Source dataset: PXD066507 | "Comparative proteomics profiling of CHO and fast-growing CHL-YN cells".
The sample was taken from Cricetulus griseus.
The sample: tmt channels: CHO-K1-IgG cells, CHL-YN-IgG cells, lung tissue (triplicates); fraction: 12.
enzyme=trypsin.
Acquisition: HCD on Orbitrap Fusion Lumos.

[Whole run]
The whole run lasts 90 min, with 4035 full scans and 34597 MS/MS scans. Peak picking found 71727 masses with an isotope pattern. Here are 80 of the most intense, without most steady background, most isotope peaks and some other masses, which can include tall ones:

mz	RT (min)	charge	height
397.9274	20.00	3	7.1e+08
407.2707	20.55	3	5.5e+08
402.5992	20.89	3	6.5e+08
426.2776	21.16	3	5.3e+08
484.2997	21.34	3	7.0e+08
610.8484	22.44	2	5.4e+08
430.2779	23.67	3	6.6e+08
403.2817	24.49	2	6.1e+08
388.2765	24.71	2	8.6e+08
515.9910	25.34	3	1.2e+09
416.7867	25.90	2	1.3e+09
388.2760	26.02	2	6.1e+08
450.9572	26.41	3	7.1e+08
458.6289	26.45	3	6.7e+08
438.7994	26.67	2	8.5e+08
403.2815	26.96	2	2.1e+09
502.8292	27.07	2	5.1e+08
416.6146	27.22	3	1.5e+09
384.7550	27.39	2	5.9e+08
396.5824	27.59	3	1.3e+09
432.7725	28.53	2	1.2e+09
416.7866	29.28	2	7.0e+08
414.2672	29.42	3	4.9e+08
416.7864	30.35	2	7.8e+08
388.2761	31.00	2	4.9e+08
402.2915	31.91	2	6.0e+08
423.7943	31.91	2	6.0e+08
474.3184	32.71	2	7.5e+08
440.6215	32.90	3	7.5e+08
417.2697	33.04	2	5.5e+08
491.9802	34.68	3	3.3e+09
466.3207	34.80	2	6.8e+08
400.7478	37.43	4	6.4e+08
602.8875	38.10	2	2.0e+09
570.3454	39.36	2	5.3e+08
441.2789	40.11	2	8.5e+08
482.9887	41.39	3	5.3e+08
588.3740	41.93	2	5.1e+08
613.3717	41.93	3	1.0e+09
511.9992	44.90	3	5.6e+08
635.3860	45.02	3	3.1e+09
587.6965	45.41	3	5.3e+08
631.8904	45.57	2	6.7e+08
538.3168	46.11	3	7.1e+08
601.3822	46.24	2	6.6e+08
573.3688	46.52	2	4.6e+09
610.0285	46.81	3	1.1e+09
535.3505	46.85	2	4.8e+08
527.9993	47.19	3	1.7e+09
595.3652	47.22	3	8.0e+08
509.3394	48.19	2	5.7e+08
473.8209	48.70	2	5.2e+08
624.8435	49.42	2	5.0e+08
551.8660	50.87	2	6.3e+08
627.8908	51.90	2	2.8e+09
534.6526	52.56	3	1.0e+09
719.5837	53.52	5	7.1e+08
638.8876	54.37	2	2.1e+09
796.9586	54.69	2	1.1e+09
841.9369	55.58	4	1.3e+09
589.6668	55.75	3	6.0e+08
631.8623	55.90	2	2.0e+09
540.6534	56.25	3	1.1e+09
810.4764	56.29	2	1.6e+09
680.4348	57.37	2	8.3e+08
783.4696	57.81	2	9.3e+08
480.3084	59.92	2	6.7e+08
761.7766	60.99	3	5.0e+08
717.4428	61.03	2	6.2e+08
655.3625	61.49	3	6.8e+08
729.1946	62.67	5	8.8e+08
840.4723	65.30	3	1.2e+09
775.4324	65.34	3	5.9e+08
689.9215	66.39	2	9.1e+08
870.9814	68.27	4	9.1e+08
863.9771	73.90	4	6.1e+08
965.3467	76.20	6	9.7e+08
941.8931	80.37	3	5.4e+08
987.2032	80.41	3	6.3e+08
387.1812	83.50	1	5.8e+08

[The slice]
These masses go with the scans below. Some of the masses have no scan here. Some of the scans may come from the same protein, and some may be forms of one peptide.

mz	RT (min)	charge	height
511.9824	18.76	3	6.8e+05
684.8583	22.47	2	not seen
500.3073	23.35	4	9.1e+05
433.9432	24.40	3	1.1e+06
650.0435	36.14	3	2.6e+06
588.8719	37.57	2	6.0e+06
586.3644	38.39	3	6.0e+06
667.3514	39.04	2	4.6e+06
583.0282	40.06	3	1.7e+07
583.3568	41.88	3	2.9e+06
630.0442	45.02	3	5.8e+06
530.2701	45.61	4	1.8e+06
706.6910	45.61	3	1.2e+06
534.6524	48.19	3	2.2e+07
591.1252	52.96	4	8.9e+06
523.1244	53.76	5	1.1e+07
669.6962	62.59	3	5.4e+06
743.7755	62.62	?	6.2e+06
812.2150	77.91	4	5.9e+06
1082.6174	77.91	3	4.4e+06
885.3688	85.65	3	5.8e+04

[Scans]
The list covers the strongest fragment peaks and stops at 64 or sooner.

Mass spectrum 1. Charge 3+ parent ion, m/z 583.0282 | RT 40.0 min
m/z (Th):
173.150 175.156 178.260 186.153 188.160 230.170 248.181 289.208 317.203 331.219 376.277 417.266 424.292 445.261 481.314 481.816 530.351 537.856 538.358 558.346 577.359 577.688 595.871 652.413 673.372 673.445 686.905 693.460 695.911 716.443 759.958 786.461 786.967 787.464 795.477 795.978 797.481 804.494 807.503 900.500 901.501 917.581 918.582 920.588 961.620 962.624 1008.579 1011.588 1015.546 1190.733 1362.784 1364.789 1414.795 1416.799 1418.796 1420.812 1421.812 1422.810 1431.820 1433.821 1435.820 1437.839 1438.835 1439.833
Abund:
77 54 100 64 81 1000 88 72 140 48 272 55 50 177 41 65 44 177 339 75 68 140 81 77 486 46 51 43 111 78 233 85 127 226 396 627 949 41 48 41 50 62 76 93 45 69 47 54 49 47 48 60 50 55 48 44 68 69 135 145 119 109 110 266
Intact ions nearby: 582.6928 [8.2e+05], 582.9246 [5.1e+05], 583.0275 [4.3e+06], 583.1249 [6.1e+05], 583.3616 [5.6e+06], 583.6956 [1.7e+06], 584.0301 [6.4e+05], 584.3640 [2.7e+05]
Annotation:
y1	376.277
y3(2+)	424.292
y4	961.620
y4(2+)	481.314
y5(2+)	537.856
b1	317.203
b2	445.261
b3	558.346
b4	673.372
b5	786.461
b6	900.500
a1	289.208
a2	417.266
a3	530.351
intact tag	230.170
Putative peptide: [+229.1629]-SQLDINNK[+229.1629]K[+229.1629]
How sure: high, 99%

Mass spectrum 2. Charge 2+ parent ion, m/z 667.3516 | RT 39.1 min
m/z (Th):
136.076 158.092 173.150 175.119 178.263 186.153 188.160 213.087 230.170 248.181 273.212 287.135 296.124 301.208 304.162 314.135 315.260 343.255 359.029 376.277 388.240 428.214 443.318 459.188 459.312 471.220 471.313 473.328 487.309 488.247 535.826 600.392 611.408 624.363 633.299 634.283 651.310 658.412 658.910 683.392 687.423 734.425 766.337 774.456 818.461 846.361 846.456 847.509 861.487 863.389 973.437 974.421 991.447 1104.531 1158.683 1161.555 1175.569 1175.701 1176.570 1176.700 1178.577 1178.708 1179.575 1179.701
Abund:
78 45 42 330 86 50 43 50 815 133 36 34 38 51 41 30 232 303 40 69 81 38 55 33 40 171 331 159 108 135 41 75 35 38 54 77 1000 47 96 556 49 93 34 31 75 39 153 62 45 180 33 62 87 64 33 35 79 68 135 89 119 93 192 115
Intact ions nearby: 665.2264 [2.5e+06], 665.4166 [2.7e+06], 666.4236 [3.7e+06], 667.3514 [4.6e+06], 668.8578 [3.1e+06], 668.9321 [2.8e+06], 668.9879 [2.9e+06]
Annotation:
y1	175.119
y2	304.162
y4	488.247
y5	651.310
y6	766.337
y7	863.389
y8	991.447
b1	343.255
b2	471.313
b4	683.392
b5	846.456
y1-NH3	158.092
y2-NH3	287.135
y4-NH3	471.220
y5-H2O	633.299
y5-NH3	634.283
y7-NH3	846.361
y8-H2O	973.437
y8-NH3	974.421
a1	315.260
a2	443.318
a5	818.461
int(PD)	213.087
int(PSE-H2O)	296.124
int(PSE)	314.135
immonium Y	136.076
intact tag	230.170
Putative peptide: [+229.1629]-IQPDYPSER
How sure: high, 99%

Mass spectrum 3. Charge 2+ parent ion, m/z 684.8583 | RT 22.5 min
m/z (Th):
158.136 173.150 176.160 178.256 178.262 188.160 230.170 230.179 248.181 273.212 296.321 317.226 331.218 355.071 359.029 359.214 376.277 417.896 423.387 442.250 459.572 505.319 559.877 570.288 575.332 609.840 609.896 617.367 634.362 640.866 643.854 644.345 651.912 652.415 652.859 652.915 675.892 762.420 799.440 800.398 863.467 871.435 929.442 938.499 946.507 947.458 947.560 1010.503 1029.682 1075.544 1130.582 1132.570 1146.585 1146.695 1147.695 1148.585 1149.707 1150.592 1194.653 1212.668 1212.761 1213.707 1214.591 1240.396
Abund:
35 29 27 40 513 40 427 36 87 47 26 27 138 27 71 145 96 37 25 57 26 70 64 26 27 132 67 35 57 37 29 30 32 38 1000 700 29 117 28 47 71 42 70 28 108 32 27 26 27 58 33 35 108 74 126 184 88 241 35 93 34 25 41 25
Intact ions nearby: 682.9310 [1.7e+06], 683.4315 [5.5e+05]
Annotation:
y1	376.277
y2	505.319
y3	634.362
y4	762.420
y5	863.467
y6	1010.503
b1	359.214
y6-CH4SO	946.507
b2-CH4SO	442.250
b5-CH4SO	800.398
b6-CH4SO	929.442
a1	331.218
precursor-CH4SO(2+)	652.859
intact tag	230.170
Putative peptide: [+229.1629]-EM[+15.9949]TQEEK[+229.1629]
How sure: fairly high, 90%

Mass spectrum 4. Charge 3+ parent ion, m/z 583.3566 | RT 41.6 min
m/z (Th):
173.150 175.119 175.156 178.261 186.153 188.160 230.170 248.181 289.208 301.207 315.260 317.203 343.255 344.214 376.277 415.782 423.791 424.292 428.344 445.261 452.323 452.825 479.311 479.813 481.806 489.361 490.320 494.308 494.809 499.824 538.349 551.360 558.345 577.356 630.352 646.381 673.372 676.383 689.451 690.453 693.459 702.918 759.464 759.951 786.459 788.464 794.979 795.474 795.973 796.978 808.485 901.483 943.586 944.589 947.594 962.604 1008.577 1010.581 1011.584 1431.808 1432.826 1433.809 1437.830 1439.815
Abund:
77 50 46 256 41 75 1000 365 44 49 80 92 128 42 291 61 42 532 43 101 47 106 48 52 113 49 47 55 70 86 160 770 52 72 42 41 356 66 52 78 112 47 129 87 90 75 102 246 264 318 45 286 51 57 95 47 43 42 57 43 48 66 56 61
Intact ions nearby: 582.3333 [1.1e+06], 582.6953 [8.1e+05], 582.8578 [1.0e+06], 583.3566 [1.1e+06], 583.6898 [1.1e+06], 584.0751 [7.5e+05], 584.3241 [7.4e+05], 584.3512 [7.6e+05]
Relative to scan 1, the neutral mass is about 0.99 Da heavier. Shared peaks include scan 1's b1, b2, b3, b4, b5, y1 and y3(2+). Moved by the same mass, divided by the ion's charge: scan 1's b6 to 901.483, y4 to 962.604, y4(2+) to 481.806, y5(2+) to 538.349.
Annotation:
y1	376.277
y3(2+)	424.292
y4	962.604
y4(2+)	481.806
y5(2+)	538.349
b1	317.203
b2	445.261
b3	558.345
b4	673.372
b5	786.459
b6	901.483
y3-NH3(2+)	415.782
y4-H2O	944.589
a1	289.208
precursor-H2O(3+)	577.356
intact tag	230.170
Putative peptide: [+229.1629]-SQLDIN[+0.9840]NK[+229.1629]K[+229.1629]
How sure: high, 99%

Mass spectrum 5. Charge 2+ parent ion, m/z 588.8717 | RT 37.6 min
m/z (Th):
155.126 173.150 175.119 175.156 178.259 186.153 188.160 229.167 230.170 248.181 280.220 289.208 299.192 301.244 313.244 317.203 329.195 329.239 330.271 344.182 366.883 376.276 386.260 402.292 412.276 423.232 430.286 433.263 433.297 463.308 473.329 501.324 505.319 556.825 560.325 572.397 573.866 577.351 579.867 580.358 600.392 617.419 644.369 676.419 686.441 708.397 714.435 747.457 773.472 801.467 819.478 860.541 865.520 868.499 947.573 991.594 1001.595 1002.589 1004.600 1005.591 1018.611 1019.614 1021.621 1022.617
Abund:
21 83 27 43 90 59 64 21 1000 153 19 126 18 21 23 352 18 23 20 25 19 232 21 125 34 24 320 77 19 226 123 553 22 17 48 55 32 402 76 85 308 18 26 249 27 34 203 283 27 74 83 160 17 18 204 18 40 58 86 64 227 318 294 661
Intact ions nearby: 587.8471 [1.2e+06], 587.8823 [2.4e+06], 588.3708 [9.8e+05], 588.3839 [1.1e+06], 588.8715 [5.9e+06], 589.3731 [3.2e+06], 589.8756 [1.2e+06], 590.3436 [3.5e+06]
Annotation:
y1	376.276
y2	463.308
y3	577.351
y4	676.419
y5	747.457
y6	860.541
b1	317.203
b2	430.286
b3	501.324
b4	600.392
b5	714.435
b6	801.467
y3-NH3	560.325
b2-H2O	412.276
a1	289.208
a2	402.292
a3	473.329
a4	572.397
a5	686.441
a6	773.472
precursor-H2O(2+)	579.867
precursor-NH3(2+)	580.358
intact tag	230.170
Putative peptide: [+229.1629]-SLAVNSK[+229.1629]
How sure: high, 99%

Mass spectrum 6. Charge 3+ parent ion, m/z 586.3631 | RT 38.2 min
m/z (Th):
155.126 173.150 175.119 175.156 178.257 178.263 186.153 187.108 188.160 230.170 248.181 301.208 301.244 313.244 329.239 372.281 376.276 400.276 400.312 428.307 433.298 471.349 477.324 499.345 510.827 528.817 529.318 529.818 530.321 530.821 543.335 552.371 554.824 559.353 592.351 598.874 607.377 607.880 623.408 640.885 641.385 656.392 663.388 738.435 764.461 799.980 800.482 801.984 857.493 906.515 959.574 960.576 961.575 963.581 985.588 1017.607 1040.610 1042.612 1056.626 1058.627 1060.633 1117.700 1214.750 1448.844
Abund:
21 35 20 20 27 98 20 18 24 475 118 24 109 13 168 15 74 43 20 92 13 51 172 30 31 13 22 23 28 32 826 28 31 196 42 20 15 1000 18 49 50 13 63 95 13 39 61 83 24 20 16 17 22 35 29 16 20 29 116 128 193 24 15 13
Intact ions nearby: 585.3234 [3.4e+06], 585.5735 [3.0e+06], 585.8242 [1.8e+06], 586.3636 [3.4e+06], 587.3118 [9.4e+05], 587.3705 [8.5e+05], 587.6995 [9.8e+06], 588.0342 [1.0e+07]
Annotation:
y1	376.276
y2	477.324
y3	592.351
y4	663.388
y5(2+)	510.827
y6	1117.700
y6(2+)	559.353
y7	1214.750
y7(2+)	607.880
b1	329.239
b2	428.307
b3	543.335
b8(2+)	640.885
y7-H2O(2+)	598.874
y8-H2O(2+)	656.392
a1	301.244
a2	400.312
int(PPK[+229.1629])	552.371
int(PPK[+229.1629]A)	623.408
int(PK[+229.1629]AD)	641.385
int(PPK[+229.1629]AD)	738.435
intact tag	230.170
Putative peptide: [+229.1629]-VVDPPK[+229.1629]ADTK[+229.1629]
How sure: high, 99%

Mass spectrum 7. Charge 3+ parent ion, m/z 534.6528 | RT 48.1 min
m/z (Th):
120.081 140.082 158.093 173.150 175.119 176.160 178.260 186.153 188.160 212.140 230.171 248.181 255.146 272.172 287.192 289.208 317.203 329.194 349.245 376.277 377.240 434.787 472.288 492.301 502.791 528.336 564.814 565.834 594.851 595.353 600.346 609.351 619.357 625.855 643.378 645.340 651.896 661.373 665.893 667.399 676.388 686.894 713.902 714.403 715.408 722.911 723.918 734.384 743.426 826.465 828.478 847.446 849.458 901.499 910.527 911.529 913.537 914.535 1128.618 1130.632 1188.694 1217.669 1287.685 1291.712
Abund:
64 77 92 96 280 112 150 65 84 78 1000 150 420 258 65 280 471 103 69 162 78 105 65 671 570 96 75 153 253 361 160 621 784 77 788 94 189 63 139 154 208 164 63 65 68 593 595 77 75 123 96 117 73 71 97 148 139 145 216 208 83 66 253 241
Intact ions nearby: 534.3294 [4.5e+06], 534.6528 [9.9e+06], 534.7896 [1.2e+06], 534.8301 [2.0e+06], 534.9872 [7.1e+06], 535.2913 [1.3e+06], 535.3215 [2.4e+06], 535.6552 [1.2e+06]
Annotation:
y1	175.119
y2	272.172
y4	472.288
y5	619.357
y6	734.384
y8	1188.694
y8(2+)	594.851
y9(2+)	643.378
b1	317.203
b4(2+)	434.787
b5(2+)	492.301
b6(2+)	565.834
b7(2+)	609.351
b8(2+)	665.893
y1-NH3	158.093
y2-NH3	255.146
b7-H2O(2+)	600.346
a1	289.208
int(PPK[+229.1629]D)	667.399
int(PPK[+229.1629]DFS)	901.499
immonium F	120.081
intact tag	230.171
y8(2+) M+1	595.353
Putative peptide: [+229.1629]-SPPK[+229.1629]DFSIPR
How sure: high, 99%

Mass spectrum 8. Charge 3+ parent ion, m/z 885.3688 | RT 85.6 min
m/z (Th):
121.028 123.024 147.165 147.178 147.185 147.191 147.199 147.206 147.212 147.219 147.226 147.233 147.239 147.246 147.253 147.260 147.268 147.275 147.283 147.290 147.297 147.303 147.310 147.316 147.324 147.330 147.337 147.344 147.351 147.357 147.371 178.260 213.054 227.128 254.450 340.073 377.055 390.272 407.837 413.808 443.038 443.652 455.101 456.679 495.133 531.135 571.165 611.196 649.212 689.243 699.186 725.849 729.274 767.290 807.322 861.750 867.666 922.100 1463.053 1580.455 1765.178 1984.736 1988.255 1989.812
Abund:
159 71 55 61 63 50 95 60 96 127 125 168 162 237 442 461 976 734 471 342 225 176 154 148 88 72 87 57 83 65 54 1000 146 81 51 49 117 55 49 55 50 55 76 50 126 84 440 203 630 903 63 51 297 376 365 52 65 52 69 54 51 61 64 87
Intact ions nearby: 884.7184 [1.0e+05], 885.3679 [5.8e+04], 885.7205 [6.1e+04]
Annotation: -
Putative peptide: no peptide assigned

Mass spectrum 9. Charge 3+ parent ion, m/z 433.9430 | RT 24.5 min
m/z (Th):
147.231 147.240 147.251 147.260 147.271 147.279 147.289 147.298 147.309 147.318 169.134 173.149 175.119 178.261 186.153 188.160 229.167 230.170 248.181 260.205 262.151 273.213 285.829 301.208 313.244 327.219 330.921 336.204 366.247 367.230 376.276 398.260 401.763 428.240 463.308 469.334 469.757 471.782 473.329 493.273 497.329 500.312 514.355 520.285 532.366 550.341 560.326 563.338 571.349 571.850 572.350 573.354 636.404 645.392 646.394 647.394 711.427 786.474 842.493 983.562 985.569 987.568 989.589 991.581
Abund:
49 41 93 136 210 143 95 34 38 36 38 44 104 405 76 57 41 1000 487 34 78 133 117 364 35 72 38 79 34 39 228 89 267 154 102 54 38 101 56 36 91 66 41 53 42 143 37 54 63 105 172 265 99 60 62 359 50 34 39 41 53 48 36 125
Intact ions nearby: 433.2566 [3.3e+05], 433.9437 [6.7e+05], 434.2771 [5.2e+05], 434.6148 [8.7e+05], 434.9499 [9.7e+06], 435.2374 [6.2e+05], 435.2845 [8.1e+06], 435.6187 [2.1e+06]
Annotation:
y1	376.276
y2	463.308
y3	550.341
y4	647.394
y7(2+)	500.312
b1	301.208
b2	398.260
b3	497.329
b4(2+)	327.219
y5-NH3	786.474
b4-NH3	636.404
b5-NH3(2+)	367.230
a1	273.213
a3	469.334
intact tag	230.170
Putative peptide: [+229.1629]-APVRPSSK[+229.1629]
How sure: high, 98%

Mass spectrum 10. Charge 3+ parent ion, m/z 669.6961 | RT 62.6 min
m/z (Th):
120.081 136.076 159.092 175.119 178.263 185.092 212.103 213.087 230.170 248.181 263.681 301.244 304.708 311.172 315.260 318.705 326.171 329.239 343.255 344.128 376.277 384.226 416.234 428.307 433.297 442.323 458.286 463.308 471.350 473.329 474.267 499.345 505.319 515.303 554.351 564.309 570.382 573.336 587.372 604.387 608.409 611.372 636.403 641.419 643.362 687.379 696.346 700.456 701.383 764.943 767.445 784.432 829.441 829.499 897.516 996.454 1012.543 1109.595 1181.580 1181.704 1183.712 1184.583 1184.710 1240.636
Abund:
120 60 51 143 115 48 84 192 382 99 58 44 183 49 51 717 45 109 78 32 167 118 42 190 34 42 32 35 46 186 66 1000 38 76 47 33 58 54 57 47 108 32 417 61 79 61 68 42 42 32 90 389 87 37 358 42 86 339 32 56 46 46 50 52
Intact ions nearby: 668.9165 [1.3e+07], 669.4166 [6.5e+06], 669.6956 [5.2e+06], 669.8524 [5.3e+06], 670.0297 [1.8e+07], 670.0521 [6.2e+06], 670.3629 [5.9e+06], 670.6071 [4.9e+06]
Annotation:
y1	175.119
y4	474.267
y5	573.336
y6	687.379
y7	784.432
y8	897.516
y9	1012.543
y10	1109.595
y11	1240.636
b1	329.239
b2	428.307
b3	499.345
b4	636.403
b4(2+)	318.705
b5	767.445
b5(2+)	384.226
a1	301.244
a3	471.350
a4	608.409
int(PD-CO)	185.092
int(PN)	212.103
int(PD)	213.087
int(PNV)	311.172
int(PDL)	326.171
int(MPD)	344.128
intact tag	230.170
Putative peptide: [+229.1629]-VVAHMMPDLPNVGLER
How sure: high, 99%

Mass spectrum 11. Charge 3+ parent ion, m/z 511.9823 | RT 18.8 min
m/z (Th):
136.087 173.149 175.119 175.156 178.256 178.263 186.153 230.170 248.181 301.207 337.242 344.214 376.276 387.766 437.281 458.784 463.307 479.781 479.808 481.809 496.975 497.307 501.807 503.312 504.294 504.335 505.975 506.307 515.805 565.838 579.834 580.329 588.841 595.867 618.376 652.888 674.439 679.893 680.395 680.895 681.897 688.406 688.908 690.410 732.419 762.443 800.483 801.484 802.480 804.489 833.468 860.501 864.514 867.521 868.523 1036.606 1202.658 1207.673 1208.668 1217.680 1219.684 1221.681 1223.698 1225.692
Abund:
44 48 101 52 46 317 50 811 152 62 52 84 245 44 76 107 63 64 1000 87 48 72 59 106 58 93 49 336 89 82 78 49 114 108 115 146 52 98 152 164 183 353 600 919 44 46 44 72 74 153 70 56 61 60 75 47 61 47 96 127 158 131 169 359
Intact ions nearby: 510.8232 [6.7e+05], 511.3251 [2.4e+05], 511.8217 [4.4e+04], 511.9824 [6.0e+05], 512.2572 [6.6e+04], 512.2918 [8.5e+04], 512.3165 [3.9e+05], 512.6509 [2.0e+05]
Annotation:
y1	376.276
y2	504.335
y3	618.376
y4	732.419
y5	833.468
y6(2+)	595.867
b1	344.214
b4(2+)	458.784
b5(2+)	515.805
b6(2+)	579.834
precursor-H2O(3+)	505.975
precursor-NH3(3+)	506.307
intact tag	230.170
Putative peptide: [+229.1629]-NK[+229.1629]TNNQK[+229.1629]
How sure: fairly high, 90%

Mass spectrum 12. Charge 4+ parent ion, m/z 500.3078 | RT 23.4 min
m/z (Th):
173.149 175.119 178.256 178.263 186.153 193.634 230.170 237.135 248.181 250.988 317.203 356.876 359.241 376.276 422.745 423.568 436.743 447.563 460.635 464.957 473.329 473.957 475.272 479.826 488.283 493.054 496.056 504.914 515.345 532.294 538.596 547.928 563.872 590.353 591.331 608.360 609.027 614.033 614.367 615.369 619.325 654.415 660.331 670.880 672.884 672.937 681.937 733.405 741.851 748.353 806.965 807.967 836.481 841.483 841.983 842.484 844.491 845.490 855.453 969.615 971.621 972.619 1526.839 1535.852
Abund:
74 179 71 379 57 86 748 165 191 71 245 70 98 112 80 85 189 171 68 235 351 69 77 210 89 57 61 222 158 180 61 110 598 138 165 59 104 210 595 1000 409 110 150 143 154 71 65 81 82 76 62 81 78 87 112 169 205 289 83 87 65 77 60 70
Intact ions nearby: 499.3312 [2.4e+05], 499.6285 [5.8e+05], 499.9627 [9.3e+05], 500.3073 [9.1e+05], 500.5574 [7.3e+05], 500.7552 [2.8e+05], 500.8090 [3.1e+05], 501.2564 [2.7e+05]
Annotation:
y1	376.276
y2	473.329
y5(2+)	479.826
y6(2+)	515.345
y7(2+)	563.872
y9(3+)	460.635
b1	317.203
b3	475.272
b4	532.294
b5	619.325
b7(2+)	436.743
y9-NH3(2+)	681.937
b7-NH3	855.453
a5	591.331
precursor-NH3(4+)	496.056
int(PAGAK[+229.1629])	654.415
intact tag	230.170
Putative peptide: [+229.1629]-SASGSPRPAGAK[+229.1629]PK[+229.1629]
How sure: high, 99%

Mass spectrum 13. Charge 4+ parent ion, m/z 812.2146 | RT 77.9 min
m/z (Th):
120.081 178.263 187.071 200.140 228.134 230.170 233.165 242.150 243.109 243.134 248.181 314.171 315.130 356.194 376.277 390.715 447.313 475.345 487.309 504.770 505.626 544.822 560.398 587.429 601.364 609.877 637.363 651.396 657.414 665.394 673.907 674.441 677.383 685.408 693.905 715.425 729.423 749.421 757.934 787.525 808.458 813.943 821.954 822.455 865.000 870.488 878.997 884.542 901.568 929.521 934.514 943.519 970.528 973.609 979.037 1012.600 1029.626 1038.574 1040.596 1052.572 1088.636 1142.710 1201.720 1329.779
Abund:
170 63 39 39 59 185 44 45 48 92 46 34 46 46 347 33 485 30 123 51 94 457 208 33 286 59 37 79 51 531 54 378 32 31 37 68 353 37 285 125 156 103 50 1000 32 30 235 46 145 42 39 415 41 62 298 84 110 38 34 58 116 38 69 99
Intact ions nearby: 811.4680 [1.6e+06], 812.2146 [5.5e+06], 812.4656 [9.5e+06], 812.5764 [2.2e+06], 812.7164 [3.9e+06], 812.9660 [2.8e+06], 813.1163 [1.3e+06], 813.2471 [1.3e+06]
Annotation:
y1	376.277
y2	447.313
y3	560.398
y4	674.441
y5	787.525
y6	901.568
y7	1029.626
y8	1142.710
b1	587.429
b5	973.609
b5(2+)	487.309
b6	1088.636
b6(2+)	544.822
b7	1201.720
b7(2+)	601.364
b8	1329.779
b8(2+)	665.394
b9(2+)	729.423
b10(2+)	757.934
b11(2+)	822.455
b12(2+)	878.997
b13(2+)	943.519
b14(2+)	979.037
b15(2+)	1052.572
y4-NH3	657.414
y6-NH3	884.542
y7-NH3	1012.600
b10-NH3(2+)	749.421
b11-NH3(2+)	813.943
b12-NH3(2+)	870.488
b13-H2O(2+)	934.514
b14-NH3(2+)	970.528
int(GE)	187.071
int(NL-CO)	200.140
int(NL)	228.134
int(LQ)	242.150
int(QN)	243.109
int(EL)	243.134
int(LEA)	314.171
int(QGE)	315.130
int(IQN)	356.194
immonium F	120.081
intact tag	230.170
Putative peptide: [+229.1629]-K[+229.1629]GTIDDLQQGELEAFIQNLNLAK[+229.1629]
How sure: high, 99%

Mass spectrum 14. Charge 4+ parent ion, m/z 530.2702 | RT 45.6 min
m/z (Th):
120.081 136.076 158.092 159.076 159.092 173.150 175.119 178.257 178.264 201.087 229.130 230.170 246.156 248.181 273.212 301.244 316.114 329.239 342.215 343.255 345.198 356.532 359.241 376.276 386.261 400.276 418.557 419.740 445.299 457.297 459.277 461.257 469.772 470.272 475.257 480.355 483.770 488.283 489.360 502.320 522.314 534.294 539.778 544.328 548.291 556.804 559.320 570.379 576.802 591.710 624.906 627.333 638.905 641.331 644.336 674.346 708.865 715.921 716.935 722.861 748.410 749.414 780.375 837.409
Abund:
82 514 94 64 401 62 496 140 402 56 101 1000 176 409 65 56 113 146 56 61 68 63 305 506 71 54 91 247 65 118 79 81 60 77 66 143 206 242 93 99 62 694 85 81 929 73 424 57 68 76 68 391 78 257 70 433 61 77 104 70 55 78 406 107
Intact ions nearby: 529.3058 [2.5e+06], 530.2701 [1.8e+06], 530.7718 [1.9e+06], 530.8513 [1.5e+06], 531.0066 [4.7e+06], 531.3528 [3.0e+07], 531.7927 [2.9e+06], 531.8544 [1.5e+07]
Annotation:
y1	175.119
y2	246.156
y3	359.241
y4	488.283
y5	559.320
y6	674.346
y7	837.409
b1	329.239
b5(2+)	419.740
b6(2+)	483.770
b7(2+)	548.291
b8(2+)	641.331
b9(2+)	722.861
b10(2+)	780.375
y1-NH3	158.092
y2-NH3	229.130
y3-NH3	342.215
y4-H2O	470.272
b6-NH3(2+)	475.257
b7-NH3(2+)	539.778
a1	301.244
int(AE)	201.087
int(DAE)	316.114
immonium Y	136.076
immonium W	159.092
intact tag	230.170
Putative peptide: [+229.1629]-VTHRDQEWYDAEIAR
How sure: high, 99%

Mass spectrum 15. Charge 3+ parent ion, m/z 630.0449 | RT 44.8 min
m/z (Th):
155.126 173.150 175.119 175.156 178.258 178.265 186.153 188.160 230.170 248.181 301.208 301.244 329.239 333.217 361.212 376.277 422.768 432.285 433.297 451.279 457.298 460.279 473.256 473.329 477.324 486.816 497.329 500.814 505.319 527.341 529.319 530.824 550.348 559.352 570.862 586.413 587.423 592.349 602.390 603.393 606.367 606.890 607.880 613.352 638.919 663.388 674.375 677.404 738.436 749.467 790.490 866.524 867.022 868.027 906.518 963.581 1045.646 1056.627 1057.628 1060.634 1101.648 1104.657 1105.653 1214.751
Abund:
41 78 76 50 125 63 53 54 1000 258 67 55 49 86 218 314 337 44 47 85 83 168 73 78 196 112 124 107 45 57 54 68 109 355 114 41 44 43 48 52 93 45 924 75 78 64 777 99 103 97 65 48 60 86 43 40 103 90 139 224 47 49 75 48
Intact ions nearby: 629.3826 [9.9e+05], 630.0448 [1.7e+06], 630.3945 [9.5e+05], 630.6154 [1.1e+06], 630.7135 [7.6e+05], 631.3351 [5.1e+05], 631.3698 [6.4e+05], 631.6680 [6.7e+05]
Relative to scan 6, this peptide measures about 131.05 Da heavier. The peaks in common include scan 6's y1, y2, y3, y4, y7 and y7(2+). Moved by the same mass: scan 6's b1 to 460.279 (b2 here), b2 to 559.352 (b3 here), b3 to 674.375 (b4 here).
Annotation:
y1	376.277
y2	477.324
y3	592.349
y4	663.388
y7	1214.751
y7(2+)	607.880
b1	361.212
b2	460.279
b3	559.352
b4	674.375
y6-H2O(2+)	550.348
a1	333.217
a2	432.285
int(PPK[+229.1629]AD)	738.436
intact tag	230.170
Putative peptide: [+229.1629]-MVVDPPK[+229.1629]ADTK[+229.1629]
How sure: high, 99%

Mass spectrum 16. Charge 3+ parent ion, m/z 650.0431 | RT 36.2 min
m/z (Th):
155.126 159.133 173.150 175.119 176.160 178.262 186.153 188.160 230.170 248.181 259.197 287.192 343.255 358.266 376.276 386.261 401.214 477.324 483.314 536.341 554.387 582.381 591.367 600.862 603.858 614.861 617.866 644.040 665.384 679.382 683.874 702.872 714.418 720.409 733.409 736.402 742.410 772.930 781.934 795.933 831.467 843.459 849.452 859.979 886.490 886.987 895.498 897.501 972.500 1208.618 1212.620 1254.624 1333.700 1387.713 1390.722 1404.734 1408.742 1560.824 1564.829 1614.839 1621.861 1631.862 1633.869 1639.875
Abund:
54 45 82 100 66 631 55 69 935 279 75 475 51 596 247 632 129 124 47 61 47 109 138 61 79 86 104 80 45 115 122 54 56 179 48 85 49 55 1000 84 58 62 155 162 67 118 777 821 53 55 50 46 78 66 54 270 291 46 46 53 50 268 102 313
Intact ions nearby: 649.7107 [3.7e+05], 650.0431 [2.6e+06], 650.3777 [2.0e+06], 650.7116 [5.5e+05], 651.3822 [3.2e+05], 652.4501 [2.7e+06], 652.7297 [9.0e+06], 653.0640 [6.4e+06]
Annotation:
y1	376.276
y2	477.324
y3	591.367
y4	720.409
y5	849.452
y6(2+)	603.858
y7(2+)	683.874
y8(2+)	733.409
y9(2+)	781.934
y10(2+)	831.467
b1	287.192
b2	386.261
b3	483.314
b4	582.381
b5	742.410
b7(2+)	614.861
b8(2+)	679.382
b9(2+)	736.402
y9-H2O(2+)	772.930
a1	259.197
a2	358.266
a4	554.387
a5	714.418
precursor-H2O(3+)	644.040
int(PVC[+57.0215]K[+229.1629]E)	843.459
int(PVC[+57.0215]K[+229.1629]EE)	972.500
intact tag	230.170
Putative peptide: [+229.1629]-GVPVC[+57.0215]K[+229.1629]EENTK[+229.1629]
How sure: high, 99%

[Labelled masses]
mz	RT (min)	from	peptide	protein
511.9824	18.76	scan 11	[+229.1629]-NK[+229.1629]TNNQK[+229.1629]	Cebpz
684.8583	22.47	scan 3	[+229.1629]-EM[+15.9949]TQEEK[+229.1629]	Eif2b4
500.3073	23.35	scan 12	[+229.1629]-SASGSPRPAGAK[+229.1629]PK[+229.1629]	Sap130
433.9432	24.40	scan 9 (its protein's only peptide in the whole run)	[+229.1629]-APVRPSSK[+229.1629]	Coiled-coil domain containing 59 (A0A061IFS1) (rests on one peptide)
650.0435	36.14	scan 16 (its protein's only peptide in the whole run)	[+229.1629]-GVPVC[+57.0215]K[+229.1629]EENTK[+229.1629]	Activator of 90 kDa heat shock protein ATPase-like 2 (G3I8E0) (rests on one peptide)
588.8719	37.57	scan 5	[+229.1629]-SLAVNSK[+229.1629]	Cebpz
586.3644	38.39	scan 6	[+229.1629]-VVDPPK[+229.1629]ADTK[+229.1629]	Slc1a5
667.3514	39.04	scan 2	[+229.1629]-IQPDYPSER	Sap130
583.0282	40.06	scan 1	[+229.1629]-SQLDINNK[+229.1629]K[+229.1629]	Dnm1l
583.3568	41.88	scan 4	[+229.1629]-SQLDIN[+0.9840]NK[+229.1629]K[+229.1629]	Dnm1l
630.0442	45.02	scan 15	[+229.1629]-MVVDPPK[+229.1629]ADTK[+229.1629]	Slc1a5
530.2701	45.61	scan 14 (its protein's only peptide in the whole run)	[+229.1629]-VTHRDQEWYDAEIAR	Ccdc50 (rests on one peptide)
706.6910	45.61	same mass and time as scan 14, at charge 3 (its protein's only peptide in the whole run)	[+229.1629]-VTHRDQEWYDAEIAR	Ccdc50 (rests on one peptide)
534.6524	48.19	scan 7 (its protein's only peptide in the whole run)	[+229.1629]-SPPK[+229.1629]DFSIPR	Gprc5a (rests on one peptide)
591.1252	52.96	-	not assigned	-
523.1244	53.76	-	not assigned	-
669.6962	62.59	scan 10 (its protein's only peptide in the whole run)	[+229.1629]-VVAHMMPDLPNVGLER	Elp3 (rests on one peptide)
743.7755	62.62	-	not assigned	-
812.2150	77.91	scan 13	[+229.1629]-K[+229.1629]GTIDDLQQGELEAFIQNLNLAK[+229.1629]	Cebpz
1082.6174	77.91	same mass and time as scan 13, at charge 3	[+229.1629]-K[+229.1629]GTIDDLQQGELEAFIQNLNLAK[+229.1629]	Cebpz
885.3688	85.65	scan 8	not assigned	-

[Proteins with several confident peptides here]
- Scans 2 and 12: 2 peptides of Histone deacetylase complex subunit SAP130 isoform X1 (Sap130, A0A8C2QEI8). These scans cover residues 438-446 and 697-710 of its 1075 residues.
- Scans 5, 11 and 13: 3 peptides of CCAAT/enhancer-binding protein zeta (Cebpz, G3HX93). These scans cover residues 73-95, 221-227 and 791-797 of its 1051 residues.
- Scans 6 and 15: 2 peptides of Amino acid transporter (Slc1a5, A0A3L7H4J3). These scans cover residues 1-11 of its 552 residues.